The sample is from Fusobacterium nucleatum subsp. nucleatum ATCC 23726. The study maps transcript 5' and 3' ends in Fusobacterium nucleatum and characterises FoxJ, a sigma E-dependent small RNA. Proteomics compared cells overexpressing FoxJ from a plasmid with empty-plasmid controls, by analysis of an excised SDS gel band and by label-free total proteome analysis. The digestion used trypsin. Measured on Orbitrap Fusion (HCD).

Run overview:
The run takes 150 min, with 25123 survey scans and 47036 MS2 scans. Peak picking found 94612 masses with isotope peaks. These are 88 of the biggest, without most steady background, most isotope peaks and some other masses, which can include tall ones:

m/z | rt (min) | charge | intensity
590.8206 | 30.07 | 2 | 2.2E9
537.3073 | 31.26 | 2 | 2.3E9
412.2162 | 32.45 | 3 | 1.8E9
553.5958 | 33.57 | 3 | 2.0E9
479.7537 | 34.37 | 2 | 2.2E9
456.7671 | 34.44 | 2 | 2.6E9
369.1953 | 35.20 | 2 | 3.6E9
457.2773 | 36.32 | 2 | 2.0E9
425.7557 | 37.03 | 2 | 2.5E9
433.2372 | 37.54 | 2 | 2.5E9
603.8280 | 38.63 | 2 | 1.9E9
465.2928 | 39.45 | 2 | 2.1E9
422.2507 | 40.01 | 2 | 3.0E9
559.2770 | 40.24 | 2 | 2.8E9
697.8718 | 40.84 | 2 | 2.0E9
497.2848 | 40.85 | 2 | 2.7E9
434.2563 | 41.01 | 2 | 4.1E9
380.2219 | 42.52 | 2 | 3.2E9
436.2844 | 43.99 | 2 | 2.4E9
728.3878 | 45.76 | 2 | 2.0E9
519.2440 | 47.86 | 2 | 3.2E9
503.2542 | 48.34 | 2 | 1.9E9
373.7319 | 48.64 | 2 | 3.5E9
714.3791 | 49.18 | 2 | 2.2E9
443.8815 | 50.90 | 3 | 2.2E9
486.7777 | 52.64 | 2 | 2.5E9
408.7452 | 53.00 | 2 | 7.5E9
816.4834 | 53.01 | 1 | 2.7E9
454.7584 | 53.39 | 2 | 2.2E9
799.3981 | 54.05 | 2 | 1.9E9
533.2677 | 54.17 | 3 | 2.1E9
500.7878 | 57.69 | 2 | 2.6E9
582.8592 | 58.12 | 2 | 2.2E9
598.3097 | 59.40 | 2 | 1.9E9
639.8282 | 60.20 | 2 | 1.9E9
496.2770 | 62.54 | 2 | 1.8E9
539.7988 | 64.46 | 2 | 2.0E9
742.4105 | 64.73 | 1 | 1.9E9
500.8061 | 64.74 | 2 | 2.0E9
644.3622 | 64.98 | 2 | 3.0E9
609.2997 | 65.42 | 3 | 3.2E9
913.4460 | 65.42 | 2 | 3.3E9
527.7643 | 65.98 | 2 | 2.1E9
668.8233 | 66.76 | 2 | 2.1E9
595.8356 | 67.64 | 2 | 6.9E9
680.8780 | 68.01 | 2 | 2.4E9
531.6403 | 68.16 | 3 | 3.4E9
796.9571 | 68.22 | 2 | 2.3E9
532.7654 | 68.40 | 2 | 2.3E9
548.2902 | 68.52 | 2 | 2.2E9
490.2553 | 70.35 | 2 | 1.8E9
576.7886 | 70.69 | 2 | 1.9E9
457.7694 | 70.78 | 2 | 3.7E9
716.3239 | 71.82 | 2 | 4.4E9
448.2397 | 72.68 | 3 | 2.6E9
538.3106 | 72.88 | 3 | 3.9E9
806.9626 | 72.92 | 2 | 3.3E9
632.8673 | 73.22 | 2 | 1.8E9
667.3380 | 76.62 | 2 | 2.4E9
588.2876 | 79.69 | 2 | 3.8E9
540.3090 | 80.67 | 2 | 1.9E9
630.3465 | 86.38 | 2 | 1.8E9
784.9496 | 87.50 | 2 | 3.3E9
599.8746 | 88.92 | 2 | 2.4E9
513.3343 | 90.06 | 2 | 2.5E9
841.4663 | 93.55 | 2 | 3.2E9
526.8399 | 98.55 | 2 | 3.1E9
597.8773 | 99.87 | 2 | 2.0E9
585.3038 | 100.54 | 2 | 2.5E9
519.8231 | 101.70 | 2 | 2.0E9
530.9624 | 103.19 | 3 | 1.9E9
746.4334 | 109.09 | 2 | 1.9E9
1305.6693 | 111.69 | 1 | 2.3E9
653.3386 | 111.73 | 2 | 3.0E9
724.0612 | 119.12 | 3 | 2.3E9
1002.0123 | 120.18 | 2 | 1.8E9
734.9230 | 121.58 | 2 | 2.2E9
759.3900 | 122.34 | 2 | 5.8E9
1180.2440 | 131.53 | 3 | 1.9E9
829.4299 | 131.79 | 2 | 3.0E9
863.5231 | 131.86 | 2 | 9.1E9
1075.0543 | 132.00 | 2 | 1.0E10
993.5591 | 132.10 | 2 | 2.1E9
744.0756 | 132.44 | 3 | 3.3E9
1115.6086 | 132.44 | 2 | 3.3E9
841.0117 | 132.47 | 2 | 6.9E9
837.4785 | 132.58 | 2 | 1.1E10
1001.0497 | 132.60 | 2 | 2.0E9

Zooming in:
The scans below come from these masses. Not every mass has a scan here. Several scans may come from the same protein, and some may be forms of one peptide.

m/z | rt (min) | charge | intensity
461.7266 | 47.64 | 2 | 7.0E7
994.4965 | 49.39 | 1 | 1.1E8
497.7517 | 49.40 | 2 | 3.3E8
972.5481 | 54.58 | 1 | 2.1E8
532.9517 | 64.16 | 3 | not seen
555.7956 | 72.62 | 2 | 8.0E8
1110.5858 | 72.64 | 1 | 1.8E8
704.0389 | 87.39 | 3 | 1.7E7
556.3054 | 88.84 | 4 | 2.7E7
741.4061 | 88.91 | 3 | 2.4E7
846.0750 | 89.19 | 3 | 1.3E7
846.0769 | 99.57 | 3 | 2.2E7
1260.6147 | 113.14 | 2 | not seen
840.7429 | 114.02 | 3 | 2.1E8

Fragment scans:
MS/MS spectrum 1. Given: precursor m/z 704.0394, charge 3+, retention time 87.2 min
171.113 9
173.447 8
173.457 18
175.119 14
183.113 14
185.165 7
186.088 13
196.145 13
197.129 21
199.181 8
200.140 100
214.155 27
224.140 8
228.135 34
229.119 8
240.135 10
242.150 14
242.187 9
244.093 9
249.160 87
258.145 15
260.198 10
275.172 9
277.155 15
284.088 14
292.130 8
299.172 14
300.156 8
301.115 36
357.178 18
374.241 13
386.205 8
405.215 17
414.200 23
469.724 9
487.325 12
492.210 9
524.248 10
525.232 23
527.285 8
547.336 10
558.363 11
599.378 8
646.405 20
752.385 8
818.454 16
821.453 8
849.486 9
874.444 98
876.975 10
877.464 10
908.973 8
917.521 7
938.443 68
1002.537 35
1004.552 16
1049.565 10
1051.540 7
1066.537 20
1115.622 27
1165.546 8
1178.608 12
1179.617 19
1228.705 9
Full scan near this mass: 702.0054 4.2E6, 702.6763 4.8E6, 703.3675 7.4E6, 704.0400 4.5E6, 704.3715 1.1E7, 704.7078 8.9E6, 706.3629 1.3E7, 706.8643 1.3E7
Ranked matches: {"YIQLGQDIIKPYNEM[+15.9949]IR": 0.90}
Source protein: Autotransporter beta-domain protein (HMPREF0397_1283, D5RDJ8)
Peak assignments:
171.113 9 none
173.447 8 none
173.457 18 none
175.119 14 y1+
183.113 14 none
185.165 7 none
186.088 13 none
196.145 13 none
197.129 21 none
199.181 8 none
200.140 100 none
214.155 27 none
224.140 8 none
228.135 34 none
229.119 8 none
240.135 10 none
242.150 14 none
242.187 9 none
244.093 9 none
249.160 87 a2+
258.145 15 none
260.198 10 none
275.172 9 none
277.155 15 b2+
284.088 14 none
292.130 8 none
299.172 14 int. QLG
300.156 8 none
301.115 36 int. GQD
357.178 18 none
374.241 13 none
386.205 8 none
405.215 17 b3+
414.200 23 int. LGQD
469.724 9 y7++
487.325 12 none
492.210 9 none
524.248 10 none
525.232 23 none
527.285 8 none
547.336 10 none
558.363 11 none
599.378 8 none
646.405 20 none
752.385 8 none
818.454 16 none
821.453 8 none
849.486 9 none
874.444 98 y7-CH4SO+
876.975 10 none
877.464 10 none
908.973 8 y15-NH3++
917.521 7 none
938.443 68 y7+
1002.537 35 y8-CH4SO+
1004.552 16 none
1049.565 10 none
1051.540 7 none
1066.537 20 y8+
1115.622 27 y9-CH4SO+
1165.546 8 none
1178.608 12 none
1179.617 19 y9+
1228.705 9 y10-CH4SO+
Probably mixed in: NIEAEYQALVQK [z=2] - 228.135 [b2+], 275.172 [y2+], 357.178 [b3+], 374.241 [y3+], 487.325 [y4+], 558.363 [y5+], 849.486 [y7+], 1049.565 [y9+], 1178.608 [y10+]

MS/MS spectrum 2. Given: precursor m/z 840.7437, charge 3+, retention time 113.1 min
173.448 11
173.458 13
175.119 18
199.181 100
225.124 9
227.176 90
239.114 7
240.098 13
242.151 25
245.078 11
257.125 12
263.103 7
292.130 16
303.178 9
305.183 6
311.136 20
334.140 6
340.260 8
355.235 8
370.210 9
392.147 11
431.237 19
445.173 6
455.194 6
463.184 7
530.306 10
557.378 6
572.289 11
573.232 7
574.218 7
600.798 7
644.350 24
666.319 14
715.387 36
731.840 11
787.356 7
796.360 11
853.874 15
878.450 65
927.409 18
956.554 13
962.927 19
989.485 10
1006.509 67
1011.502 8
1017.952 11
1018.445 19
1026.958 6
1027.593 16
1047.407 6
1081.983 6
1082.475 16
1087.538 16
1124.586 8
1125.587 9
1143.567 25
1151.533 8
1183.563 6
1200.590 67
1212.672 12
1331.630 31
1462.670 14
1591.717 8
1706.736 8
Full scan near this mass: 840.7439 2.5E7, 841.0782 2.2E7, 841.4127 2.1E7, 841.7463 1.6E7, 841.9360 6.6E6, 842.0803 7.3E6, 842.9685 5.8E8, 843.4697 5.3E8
Ranked matches: {"ILLQQAFDEMMGHQYANVQQR": 0.99}
Source protein: Autotransporter beta-domain protein (HMPREF0397_1283, D5RDJ8)
Peak assignments:
173.448 11 none
173.458 13 none
175.119 18 y1+
199.181 100 a2+
225.124 9 none
227.176 90 b2+
239.114 7 none
240.098 13 none
242.151 25 int. LQ
245.078 11 int. DE
257.125 12 int. QQ
263.103 7 int. FD
292.130 16 int. QY
303.178 9 y2+
305.183 6 none
311.136 20 none
334.140 6 int. AFD
340.260 8 b3+
355.235 8 int. LLQ
370.210 9 int. LQQ
392.147 11 int. FDE
431.237 19 y3+
445.173 6 none
455.194 6 none
463.184 7 int. AFDE
530.306 10 y4+
557.378 6 none
572.289 11 y9++
573.232 7 none
574.218 7 none
600.798 7 y10++
644.350 24 y5+
666.319 14 y11++
715.387 36 y6+
731.840 11 y12++
787.356 7 y13-H2O++
796.360 11 y13++
853.874 15 y14++
878.450 65 y7+
927.409 18 y15++
956.554 13 none
962.927 19 y16++
989.485 10 y8-NH3+
1006.509 67 y8+
1011.502 8 none
1017.952 11 y17-H2O++
1018.445 19 y17-NH3++
1026.958 6 y17++
1027.593 16 none
1047.407 6 none
1081.983 6 y18-H2O++
1082.475 16 y18-NH3++
1087.538 16 none
1124.586 8 none
1125.587 9 none
1143.567 25 y9+
1151.533 8 none
1183.563 6 y10-NH3+
1200.590 67 y10+
1212.672 12 none
1331.630 31 y11+
1462.670 14 y12+
1591.717 8 y13+
1706.736 8 y14+

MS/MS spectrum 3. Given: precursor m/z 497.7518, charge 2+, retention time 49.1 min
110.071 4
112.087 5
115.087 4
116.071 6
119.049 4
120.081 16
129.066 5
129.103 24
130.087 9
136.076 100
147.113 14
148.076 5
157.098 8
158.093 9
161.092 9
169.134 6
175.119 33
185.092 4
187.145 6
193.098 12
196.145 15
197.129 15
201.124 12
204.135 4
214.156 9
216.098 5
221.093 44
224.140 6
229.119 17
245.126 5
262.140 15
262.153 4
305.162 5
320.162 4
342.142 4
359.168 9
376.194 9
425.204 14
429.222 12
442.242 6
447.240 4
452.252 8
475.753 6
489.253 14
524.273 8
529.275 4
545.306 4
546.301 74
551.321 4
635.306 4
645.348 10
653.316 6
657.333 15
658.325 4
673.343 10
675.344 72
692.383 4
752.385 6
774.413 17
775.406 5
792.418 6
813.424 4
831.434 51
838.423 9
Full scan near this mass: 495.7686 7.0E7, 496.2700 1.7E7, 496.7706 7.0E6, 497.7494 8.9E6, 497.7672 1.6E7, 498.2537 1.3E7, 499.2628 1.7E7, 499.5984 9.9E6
Ranked matches: {"YGVEGLNSR": 0.99}
Source protein: Autotransporter beta-domain protein (HMPREF0397_1283, D5RDJ8)
Peak assignments:
110.071 4 none
112.087 5 R-NH3 immonium
115.087 4 none
116.071 6 none
119.049 4 none
120.081 16 none
129.066 5 none
129.103 24 int. GV-CO
130.087 9 none
136.076 100 Y immonium
147.113 14 none
148.076 5 none
157.098 8 int. GV
158.093 9 y1-NH3+
161.092 9 none
169.134 6 none
175.119 33 y1+
185.092 4 none
187.145 6 none
193.098 12 a2+
196.145 15 none
197.129 15 none
201.124 12 int. VE-CO
204.135 4 none
214.156 9 none
216.098 5 none
221.093 44 b2+
224.140 6 none
229.119 17 int. VE
245.126 5 y2-NH3+
262.140 15 none
262.153 4 y2+
305.162 5 none
320.162 4 b3+
342.142 4 none
359.168 9 y3-NH3+
376.194 9 y3+
425.204 14 none
429.222 12 none
442.242 6 none
447.240 4 none
452.252 8 none
475.753 6 none
489.253 14 none
524.273 8 none
529.275 4 y5-NH3+
545.306 4 none
546.301 74 y5+
551.321 4 none
635.306 4 none
645.348 10 none
653.316 6 none
657.333 15 y6-H2O+
658.325 4 none
673.343 10 none
675.344 72 y6+
692.383 4 none
752.385 6 none
774.413 17 y7+
775.406 5 none
792.418 6 none
813.424 4 y8-H2O+
831.434 51 y8+
838.423 9 none

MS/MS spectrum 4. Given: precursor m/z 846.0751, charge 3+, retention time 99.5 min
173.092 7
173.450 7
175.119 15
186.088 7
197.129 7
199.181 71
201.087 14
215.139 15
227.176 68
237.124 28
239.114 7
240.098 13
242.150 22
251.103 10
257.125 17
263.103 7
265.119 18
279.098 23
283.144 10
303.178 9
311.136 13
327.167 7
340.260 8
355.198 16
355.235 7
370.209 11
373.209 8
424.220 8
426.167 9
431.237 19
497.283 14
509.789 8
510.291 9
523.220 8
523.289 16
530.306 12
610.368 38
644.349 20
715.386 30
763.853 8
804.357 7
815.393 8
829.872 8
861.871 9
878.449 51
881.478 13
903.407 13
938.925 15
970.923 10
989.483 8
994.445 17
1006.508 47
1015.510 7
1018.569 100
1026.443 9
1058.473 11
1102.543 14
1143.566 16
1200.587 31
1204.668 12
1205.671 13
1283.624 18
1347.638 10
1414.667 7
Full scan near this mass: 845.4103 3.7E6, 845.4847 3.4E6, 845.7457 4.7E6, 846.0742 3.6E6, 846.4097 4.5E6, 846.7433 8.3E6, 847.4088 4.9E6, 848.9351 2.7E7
Compared with scan 2, this peptide measures about 15.99 Da heavier. Recurring here: scan 2's y3+, y4+, y5+, y6+, y7+, y8+, y9+ and y10+. Moved by the same mass, divided by the ion's charge: that scan's y13++ to 804.357, y14++ to 861.871, y16++ to 970.923.
Ranked matches: {"ILLQQAFDEMM[+15.9949]GHQYANVQQR": 0.80, "ILLQQAFDEM[+15.9949]MGHQYANVQQR": 0.20}
These differ only in where the modification sits.
Source protein: Autotransporter beta-domain protein (HMPREF0397_1283, D5RDJ8)
Peak assignments, taking the likeliest candidate:
173.092 7 none
173.450 7 none
175.119 15 y1+
186.088 7 int. AN
197.129 7 none
199.181 71 a2+
201.087 14 none
215.139 15 none
227.176 68 b2+
237.124 28 none
239.114 7 none
240.098 13 none
242.150 22 int. LQ
251.103 10 none
257.125 17 int. QQ
263.103 7 int. FD
265.119 18 none
279.098 23 none
283.144 10 none
303.178 9 y2+
311.136 13 none
327.167 7 none
340.260 8 b3+
355.198 16 none
355.235 7 int. LLQ
370.209 11 int. LQQ
373.209 8 none
424.220 8 none
426.167 9 none
431.237 19 y3+
497.283 14 none
509.789 8 none
510.291 9 none
523.220 8 none
523.289 16 none
530.306 12 y4+
610.368 38 none
644.349 20 y5+
715.386 30 y6+
763.853 8 none
804.357 7 y13++
815.393 8 none
829.872 8 y14-CH4SO++
861.871 9 y14++
878.449 51 y7+
881.478 13 none
903.407 13 none
938.925 15 y16-CH4SO++
970.923 10 y16++
989.483 8 y8-NH3+
994.445 17 none
1006.508 47 y8+
1015.510 7 none
1018.569 100 none
1026.443 9 y17-NH3++
1058.473 11 none
1102.543 14 none
1143.566 16 y9+
1200.587 31 y10+
1204.668 12 none
1205.671 13 none
1283.624 18 y11-CH4SO+
1347.638 10 none
1414.667 7 y12-CH4SO+

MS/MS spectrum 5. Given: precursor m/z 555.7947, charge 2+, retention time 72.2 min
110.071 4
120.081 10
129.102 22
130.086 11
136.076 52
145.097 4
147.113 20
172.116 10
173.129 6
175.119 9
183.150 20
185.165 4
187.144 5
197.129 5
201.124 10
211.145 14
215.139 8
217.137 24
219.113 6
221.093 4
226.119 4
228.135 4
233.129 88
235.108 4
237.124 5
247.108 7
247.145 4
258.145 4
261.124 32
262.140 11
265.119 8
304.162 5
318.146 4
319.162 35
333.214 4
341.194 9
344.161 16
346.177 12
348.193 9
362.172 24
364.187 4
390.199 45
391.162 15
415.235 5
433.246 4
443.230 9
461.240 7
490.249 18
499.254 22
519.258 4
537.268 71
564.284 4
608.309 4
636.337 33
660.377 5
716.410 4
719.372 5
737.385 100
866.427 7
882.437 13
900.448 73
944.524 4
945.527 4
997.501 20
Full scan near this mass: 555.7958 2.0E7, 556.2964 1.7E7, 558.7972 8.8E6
Ranked matches: {"IPYTVFAGDK": 0.99}
Source protein: Autotransporter beta-domain protein (HMPREF0397_1283, D5RDJ8)
Peak assignments:
110.071 4 none
120.081 10 F immonium
129.102 22 y1-H2O+
130.086 11 y1-NH3+
136.076 52 Y immonium
145.097 4 none
147.113 20 y1+
172.116 10 none
173.129 6 int. TV-CO
175.119 9 none
183.150 20 a2+
185.165 4 none
187.144 5 none
197.129 5 none
201.124 10 int. TV
211.145 14 b2+
215.139 8 none
217.137 24 none
219.113 6 int. FA
221.093 4 none
226.119 4 none
228.135 4 none
233.129 88 int. PY-CO
235.108 4 none
237.124 5 int. YT-CO
247.108 7 int. YT-H2O
247.145 4 int. VF
258.145 4 none
261.124 32 int. PY
262.140 11 y2+
265.119 8 int. YT
304.162 5 none
318.146 4 none
319.162 35 y3+
333.214 4 none
341.194 9 none
344.161 16 int. PYT-H2O
346.177 12 int. YTV-H2O
348.193 9 int. TVF
362.172 24 int. PYT
364.187 4 int. YTV
390.199 45 y4+
391.162 15 int. FAGD
415.235 5 none
433.246 4 none
443.230 9 none
461.240 7 int. PYTV
490.249 18 y9-H2O++
499.254 22 y9++
519.258 4 y5-H2O+
537.268 71 y5+
564.284 4 none
608.309 4 int. PYTVF
636.337 33 y6+
660.377 5 none
716.410 4 none
719.372 5 y7-H2O+
737.385 100 y7+
866.427 7 none
882.437 13 y8-H2O+
900.448 73 y8+
944.524 4 none
945.527 4 none
997.501 20 y9+

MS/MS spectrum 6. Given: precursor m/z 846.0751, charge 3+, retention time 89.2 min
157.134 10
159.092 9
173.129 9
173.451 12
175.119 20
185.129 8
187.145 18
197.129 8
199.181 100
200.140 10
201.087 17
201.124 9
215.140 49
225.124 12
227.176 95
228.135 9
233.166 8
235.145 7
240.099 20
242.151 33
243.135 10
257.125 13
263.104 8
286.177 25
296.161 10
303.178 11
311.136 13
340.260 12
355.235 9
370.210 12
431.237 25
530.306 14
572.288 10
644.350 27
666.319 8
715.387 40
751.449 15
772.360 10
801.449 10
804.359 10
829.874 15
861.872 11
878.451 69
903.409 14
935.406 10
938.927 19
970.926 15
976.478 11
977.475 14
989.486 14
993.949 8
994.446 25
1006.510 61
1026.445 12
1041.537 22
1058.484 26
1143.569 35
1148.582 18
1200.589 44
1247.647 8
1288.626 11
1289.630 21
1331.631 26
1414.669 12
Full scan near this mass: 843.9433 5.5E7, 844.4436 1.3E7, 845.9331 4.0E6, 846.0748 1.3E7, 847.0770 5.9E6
Relative to scan 2, the neutral mass is about 15.99 Da heavier. Shared peaks include that scan's y6+, y7+, y8+, y9+, y9++, y10+, y11+ and y11++. Moved by the same mass, divided by the ion's charge: that scan's y13++ to 804.359, y14++ to 861.872, y15++ to 935.406, y16++ to 970.926.
Ranked matches: {"ILLQQAFDEM[+15.9949]MGHQYANVQQR": 0.99}
Source protein: Autotransporter beta-domain protein (HMPREF0397_1283, D5RDJ8)
Peak assignments:
157.134 10 none
159.092 9 none
173.129 9 none
173.451 12 none
175.119 20 y1+
185.129 8 none
187.145 18 none
197.129 8 none
199.181 100 a2+
200.140 10 int. VQ-CO
201.087 17 none
201.124 9 none
215.140 49 none
225.124 12 none
227.176 95 b2+
228.135 9 int. VQ
233.166 8 none
235.145 7 none
240.099 20 none
242.151 33 int. LQ
243.135 10 none
257.125 13 int. QQ
263.104 8 int. FD
286.177 25 none
296.161 10 none
303.178 11 y2+
311.136 13 none
340.260 12 b3+
355.235 9 int. LLQ
370.210 12 int. LQQ
431.237 25 y3+
530.306 14 y4+
572.288 10 y9++
644.350 27 y5+
666.319 8 y11++
715.387 40 y6+
751.449 15 none
772.360 10 y13-CH4SO++
801.449 10 none
804.359 10 y13++
829.874 15 y14-CH4SO++
861.872 11 y14++
878.451 69 y7+
903.409 14 y15-CH4SO++
935.406 10 y15++
938.927 19 y16-CH4SO++
970.926 15 y16++
976.478 11 none
977.475 14 none
989.486 14 y8-NH3+
993.949 8 none
994.446 25 none
1006.510 61 y8+
1026.445 12 y17-NH3++
1041.537 22 b9-NH3+
1058.484 26 none
1143.569 35 y9+
1148.582 18 none
1200.589 44 y10+
1247.647 8 none
1288.626 11 none
1289.630 21 none
1331.631 26 y11+
1414.669 12 y12-CH4SO+

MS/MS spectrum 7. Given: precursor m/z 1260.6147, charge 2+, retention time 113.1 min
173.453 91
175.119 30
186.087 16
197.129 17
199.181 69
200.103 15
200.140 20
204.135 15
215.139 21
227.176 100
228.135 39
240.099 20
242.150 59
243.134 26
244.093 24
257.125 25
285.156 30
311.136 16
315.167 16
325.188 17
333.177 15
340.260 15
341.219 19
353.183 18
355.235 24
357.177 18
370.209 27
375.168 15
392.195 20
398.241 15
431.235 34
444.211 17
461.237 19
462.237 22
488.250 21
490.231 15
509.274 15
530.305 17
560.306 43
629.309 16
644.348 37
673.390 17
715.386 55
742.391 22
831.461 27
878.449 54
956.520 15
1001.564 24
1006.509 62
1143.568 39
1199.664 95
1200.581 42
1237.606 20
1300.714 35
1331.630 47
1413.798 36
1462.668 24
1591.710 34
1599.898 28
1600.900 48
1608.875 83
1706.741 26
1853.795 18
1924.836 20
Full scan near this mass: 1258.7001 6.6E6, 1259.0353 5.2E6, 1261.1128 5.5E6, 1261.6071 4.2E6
The same neutral mass as scan 2, in a different charge state and at about the same time. Recurring here: scan 2's y7+, y8+, y9+, y10+, y11+, y12+, y13+ and y14+.
Ranked matches: {"ILLQQAFDEMMGHQYANVQQR": 0.99}
Source protein: Autotransporter beta-domain protein (HMPREF0397_1283, D5RDJ8)
Peak assignments:
173.453 91 none
175.119 30 y1+
186.087 16 none
197.129 17 none
199.181 69 a2+
200.103 15 none
200.140 20 none
204.135 15 none
215.139 21 none
227.176 100 b2+
228.135 39 none
240.099 20 none
242.150 59 none
243.134 26 none
244.093 24 none
257.125 25 none
285.156 30 int. ANV
311.136 16 none
315.167 16 none
325.188 17 none
333.177 15 none
340.260 15 b3+
341.219 19 none
353.183 18 none
355.235 24 int. LLQ
357.177 18 none
370.209 27 int. LQQ
375.168 15 none
392.195 20 none
398.241 15 none
431.235 34 y3+
444.211 17 none
461.237 19 none
462.237 22 none
488.250 21 none
490.231 15 none
509.274 15 none
530.305 17 y4+
560.306 43 none
629.309 16 none
644.348 37 y5+
673.390 17 none
715.386 55 y6+
742.391 22 none
831.461 27 none
878.449 54 y7+
956.520 15 none
1001.564 24 none
1006.509 62 y8+
1143.568 39 y9+
1199.664 95 none
1200.581 42 y10+
1237.606 20 none
1300.714 35 none
1331.630 47 y11+
1413.798 36 none
1462.668 24 y12+
1591.710 34 y13+
1599.898 28 none
1600.900 48 none
1608.875 83 none
1706.741 26 y14+
1853.795 18 y15+
1924.836 20 y16+

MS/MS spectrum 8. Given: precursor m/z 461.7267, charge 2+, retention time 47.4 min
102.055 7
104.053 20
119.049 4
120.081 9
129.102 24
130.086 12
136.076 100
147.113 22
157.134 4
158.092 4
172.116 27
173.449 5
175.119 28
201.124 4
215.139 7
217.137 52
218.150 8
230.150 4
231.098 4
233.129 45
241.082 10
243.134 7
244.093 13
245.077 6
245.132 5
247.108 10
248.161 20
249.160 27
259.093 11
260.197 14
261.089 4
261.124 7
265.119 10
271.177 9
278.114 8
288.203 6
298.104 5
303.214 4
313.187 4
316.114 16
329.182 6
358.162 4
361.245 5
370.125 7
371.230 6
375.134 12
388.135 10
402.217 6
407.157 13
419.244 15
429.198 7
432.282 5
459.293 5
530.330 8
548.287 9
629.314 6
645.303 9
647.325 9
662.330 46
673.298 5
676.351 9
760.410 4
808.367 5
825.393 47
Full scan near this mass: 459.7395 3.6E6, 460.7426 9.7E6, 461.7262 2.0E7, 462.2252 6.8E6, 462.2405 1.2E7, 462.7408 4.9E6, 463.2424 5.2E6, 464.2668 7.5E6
Ranked matches: {"PYNEMIR": 0.99}
Source protein: Autotransporter beta-domain protein (HMPREF0397_1283, D5RDJ8)
Peak assignments:
102.055 7 E immonium
104.053 20 M immonium
119.049 4 none
120.081 9 none
129.102 24 none
130.086 12 none
136.076 100 Y immonium
147.113 22 none
157.134 4 none
158.092 4 y1-NH3+
172.116 27 none
173.449 5 none
175.119 28 y1+
201.124 4 none
215.139 7 none
217.137 52 int. MI-CO
218.150 8 none
230.150 4 none
231.098 4 none
233.129 45 a2+
241.082 10 none
243.134 7 none
244.093 13 int. NE
245.077 6 none
245.132 5 int. MI
247.108 10 none
248.161 20 none
249.160 27 none
259.093 11 none
260.197 14 none
261.089 4 int. EM
261.124 7 b2+
265.119 10 none
271.177 9 y2-NH3+
278.114 8 int. YN
288.203 6 y2+
298.104 5 none
303.214 4 none
313.187 4 none
316.114 16 none
329.182 6 none
358.162 4 none
361.245 5 none
370.125 7 none
371.230 6 none
375.134 12 int. NEM
388.135 10 none
402.217 6 y3-NH3+
407.157 13 int. YNE
419.244 15 y3+
429.198 7 none
432.282 5 none
459.293 5 none
530.330 8 none
548.287 9 y4+
629.314 6 none
645.303 9 y5-NH3+
647.325 9 none
662.330 46 y5+
673.298 5 none
676.351 9 none
760.410 4 none
808.367 5 y6-NH3+
825.393 47 y6+

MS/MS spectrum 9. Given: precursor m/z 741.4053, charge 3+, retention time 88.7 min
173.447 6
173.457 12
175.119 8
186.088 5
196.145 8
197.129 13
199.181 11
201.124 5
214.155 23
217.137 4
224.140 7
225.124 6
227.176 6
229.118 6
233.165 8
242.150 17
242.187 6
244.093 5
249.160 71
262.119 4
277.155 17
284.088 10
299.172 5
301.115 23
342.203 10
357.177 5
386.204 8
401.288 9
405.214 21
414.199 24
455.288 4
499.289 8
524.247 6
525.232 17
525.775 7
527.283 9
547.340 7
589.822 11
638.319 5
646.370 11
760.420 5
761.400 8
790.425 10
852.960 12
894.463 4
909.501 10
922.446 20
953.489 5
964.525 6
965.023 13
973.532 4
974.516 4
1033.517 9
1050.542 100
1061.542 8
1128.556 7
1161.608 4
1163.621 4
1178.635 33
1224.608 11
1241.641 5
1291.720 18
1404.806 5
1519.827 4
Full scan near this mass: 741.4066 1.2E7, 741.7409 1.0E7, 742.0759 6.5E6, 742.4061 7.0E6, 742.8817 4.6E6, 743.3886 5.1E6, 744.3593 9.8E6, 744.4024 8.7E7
Compared with scan 1, the neutral mass is about 112.10 Da heavier. Recurring here: that scan's b2+ and b3+. Moved by the same mass, divided by the ion's charge: that scan's y7+ to 1050.542 (y8+ here), y7++ to 525.775 (y8++ here), y8+ to 1178.635 (y9+ here), y9+ to 1291.720 (y10+ here).
Ranked matches: {"YIQLGQDIIKPYNEMIRK": 0.99}
Source protein: Autotransporter beta-domain protein (HMPREF0397_1283, D5RDJ8)
Peak assignments:
173.447 6 none
173.457 12 none
175.119 8 none
186.088 5 int. GQ
196.145 8 none
197.129 13 none
199.181 11 int. II-CO
201.124 5 int. DI-CO
214.155 23 int. IQ-CO
217.137 4 none
224.140 7 none
225.124 6 none
227.176 6 int. II
229.118 6 int. DI
233.165 8 none
242.150 17 int. IQ
242.187 6 int. IK
244.093 5 int. QD
249.160 71 a2+
262.119 4 none
277.155 17 b2+
284.088 10 none
299.172 5 int. QLG
301.115 23 int. GQD
342.203 10 int. DII
357.177 5 int. QDI
386.204 8 none
401.288 9 none
405.214 21 b3+
414.199 24 int. LGQD
455.288 4 none
499.289 8 none
524.247 6 none
525.232 17 none
525.775 7 y8++
527.283 9 none
547.340 7 y4+
589.822 11 y9++
638.319 5 none
646.370 11 y10++
760.420 5 y12++
761.400 8 none
790.425 10 y6+
852.960 12 y14++
894.463 4 none
909.501 10 y15++
922.446 20 none
953.489 5 y7+
964.525 6 y16-H2O++
965.023 13 y16-NH3++
973.532 4 y16++
974.516 4 none
1033.517 9 y8-NH3+
1050.542 100 y8+
1061.542 8 none
1128.556 7 none
1161.608 4 y9-NH3+
1163.621 4 none
1178.635 33 y9+
1224.608 11 none
1241.641 5 none
1291.720 18 y10+
1404.806 5 y11+
1519.827 4 y12+

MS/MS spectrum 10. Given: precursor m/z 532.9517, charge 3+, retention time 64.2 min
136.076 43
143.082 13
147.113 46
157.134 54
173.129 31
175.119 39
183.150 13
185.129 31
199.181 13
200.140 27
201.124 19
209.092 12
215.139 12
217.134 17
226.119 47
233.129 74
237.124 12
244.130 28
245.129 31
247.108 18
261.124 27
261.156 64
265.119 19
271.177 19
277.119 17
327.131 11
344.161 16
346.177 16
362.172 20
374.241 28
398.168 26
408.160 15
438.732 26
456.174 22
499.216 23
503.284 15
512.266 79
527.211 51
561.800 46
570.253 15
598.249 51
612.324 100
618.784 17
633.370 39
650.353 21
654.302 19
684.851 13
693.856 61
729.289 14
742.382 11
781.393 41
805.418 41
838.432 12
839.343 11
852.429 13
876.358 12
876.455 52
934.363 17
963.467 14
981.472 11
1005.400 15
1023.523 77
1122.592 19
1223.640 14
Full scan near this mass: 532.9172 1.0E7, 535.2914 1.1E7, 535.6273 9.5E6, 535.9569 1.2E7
Relative to scan 5, the neutral mass is about 486.26 Da heavier. Moved by the same mass: scan 5's y1+ to 633.370 (y5+ here), y3+ to 805.418 (y7+ here), y4+ to 876.455 (y8+ here), y5+ to 1023.523 (y9+ here), y6+ to 1122.592 (y10+ here).
Ranked matches: {"IPYTVFAGDK[+14.0157]NTTR": 0.85}
Source protein: Autotransporter beta-domain protein (HMPREF0397_1283, D5RDJ8)
Peak assignments:
136.076 43 Y immonium
143.082 13 none
147.113 46 none
157.134 54 none
173.129 31 none
175.119 39 y1+
183.150 13 a2+
185.129 31 none
199.181 13 none
200.140 27 none
201.124 19 none
209.092 12 none
215.139 12 none
217.134 17 none
226.119 47 none
233.129 74 none
237.124 12 none
244.130 28 none
245.129 31 none
247.108 18 none
261.124 27 none
261.156 64 none
265.119 19 none
271.177 19 none
277.119 17 none
327.131 11 none
344.161 16 int. PYT-H2O
346.177 16 none
362.172 20 int. PYT
374.241 28 none
398.168 26 none
408.160 15 none
438.732 26 y8++
456.174 22 none
499.216 23 none
503.284 15 none
512.266 79 y9++
527.211 51 none
561.800 46 y10++
570.253 15 none
598.249 51 none
612.324 100 y11++
618.784 17 none
633.370 39 y5+
650.353 21 none
654.302 19 none
684.851 13 y12-H2O++
693.856 61 y12++
729.289 14 none
742.382 11 y13++
781.393 41 none
805.418 41 y7+
838.432 12 none
839.343 11 none
852.429 13 none
876.358 12 none
876.455 52 y8+
934.363 17 none
963.467 14 none
981.472 11 none
1005.400 15 none
1023.523 77 y9+
1122.592 19 y10+
1223.640 14 y11+

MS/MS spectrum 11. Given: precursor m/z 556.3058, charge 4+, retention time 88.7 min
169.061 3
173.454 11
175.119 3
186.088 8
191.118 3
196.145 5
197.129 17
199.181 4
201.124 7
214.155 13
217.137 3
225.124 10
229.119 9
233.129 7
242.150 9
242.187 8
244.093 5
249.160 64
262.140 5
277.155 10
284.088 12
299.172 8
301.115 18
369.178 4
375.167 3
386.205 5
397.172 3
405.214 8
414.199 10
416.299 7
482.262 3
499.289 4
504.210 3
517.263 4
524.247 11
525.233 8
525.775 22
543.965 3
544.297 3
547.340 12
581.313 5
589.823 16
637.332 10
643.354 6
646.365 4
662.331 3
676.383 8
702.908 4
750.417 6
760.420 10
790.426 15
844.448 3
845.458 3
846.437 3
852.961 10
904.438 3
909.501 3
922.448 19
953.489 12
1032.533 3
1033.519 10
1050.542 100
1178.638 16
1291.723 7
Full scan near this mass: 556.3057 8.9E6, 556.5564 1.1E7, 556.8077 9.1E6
Same neutral mass as scan 9, at another charge and at about the same time. Shared peaks include scan 9's y8++, y9+, y9++, y10+, y10++, y12++, y14++ and y15++.
Ranked matches: {"YIQLGQDIIKPYNEMIRK": 0.99}
Source protein: Autotransporter beta-domain protein (HMPREF0397_1283, D5RDJ8)
Peak assignments:
169.061 3 none
173.454 11 none
175.119 3 none
186.088 8 int. GQ
191.118 3 none
196.145 5 none
197.129 17 none
199.181 4 none
201.124 7 int. DI-CO
214.155 13 int. IQ-CO
217.137 3 none
225.124 10 none
229.119 9 int. DI
233.129 7 none
242.150 9 int. IQ
242.187 8 int. IK
244.093 5 int. QD
249.160 64 a2+
262.140 5 none
277.155 10 b2+
284.088 12 none
299.172 8 int. QLG
301.115 18 int. GQD
369.178 4 none
375.167 3 int. PYN
386.205 5 none
397.172 3 none
405.214 8 b3+
414.199 10 int. LGQD
416.299 7 y3+
482.262 3 none
499.289 4 none
504.210 3 int. PYNE
517.263 4 y8-NH3++
524.247 11 none
525.233 8 none
525.775 22 y8++
543.965 3 none
544.297 3 none
547.340 12 y4+
581.313 5 y9-NH3++
589.823 16 y9++
637.332 10 none
643.354 6 none
646.365 4 y10++
662.331 3 none
676.383 8 y5+
702.908 4 y11++
750.417 6 none
760.420 10 y12++
790.426 15 y6+
844.448 3 y14-NH3++
845.458 3 none
846.437 3 none
852.961 10 y14++
904.438 3 none
909.501 3 y15++
922.448 19 none
953.489 12 y7+
1032.533 3 y8-H2O+
1033.519 10 y8-NH3+
1050.542 100 y8+
1178.638 16 y9+
1291.723 7 y10+

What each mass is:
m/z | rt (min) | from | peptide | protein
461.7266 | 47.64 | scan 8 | PYNEMIR | Autotransporter beta-domain protein (D5RDJ8)
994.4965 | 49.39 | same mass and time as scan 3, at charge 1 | YGVEGLNSR | Autotransporter beta-domain protein (D5RDJ8)
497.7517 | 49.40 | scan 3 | YGVEGLNSR | Autotransporter beta-domain protein (D5RDJ8)
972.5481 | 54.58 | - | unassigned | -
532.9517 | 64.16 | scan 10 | IPYTVFAGDK[+14.0157]NTTR | Autotransporter beta-domain protein (D5RDJ8)
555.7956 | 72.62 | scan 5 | IPYTVFAGDK | Autotransporter beta-domain protein (D5RDJ8)
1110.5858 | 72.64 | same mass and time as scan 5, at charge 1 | IPYTVFAGDK | Autotransporter beta-domain protein (D5RDJ8)
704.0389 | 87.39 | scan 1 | YIQLGQDIIKPYNEM[+15.9949]IR | Autotransporter beta-domain protein (D5RDJ8)
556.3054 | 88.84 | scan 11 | YIQLGQDIIKPYNEMIRK | Autotransporter beta-domain protein (D5RDJ8)
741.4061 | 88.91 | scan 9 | YIQLGQDIIKPYNEMIRK | Autotransporter beta-domain protein (D5RDJ8)
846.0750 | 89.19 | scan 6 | ILLQQAFDEM[+15.9949]MGHQYANVQQR | Autotransporter beta-domain protein (D5RDJ8)
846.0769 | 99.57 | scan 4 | ILLQQAFDEMM[+15.9949]GHQYANVQQR (site uncertain) | Autotransporter beta-domain protein (D5RDJ8)
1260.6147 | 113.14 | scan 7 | ILLQQAFDEMMGHQYANVQQR | Autotransporter beta-domain protein (D5RDJ8)
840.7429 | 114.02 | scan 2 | ILLQQAFDEMMGHQYANVQQR | Autotransporter beta-domain protein (D5RDJ8)

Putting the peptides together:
- Scans 1, 2, 3, 4, 5, 6, 7, 8, 9, 10 and 11: 7 peptides of Autotransporter beta-domain protein (HMPREF0397_1283, D5RDJ8). These scans cover residues 1940-1957, 1992-2005, 2018-2026 and 2043-2063 of its 2368 residues.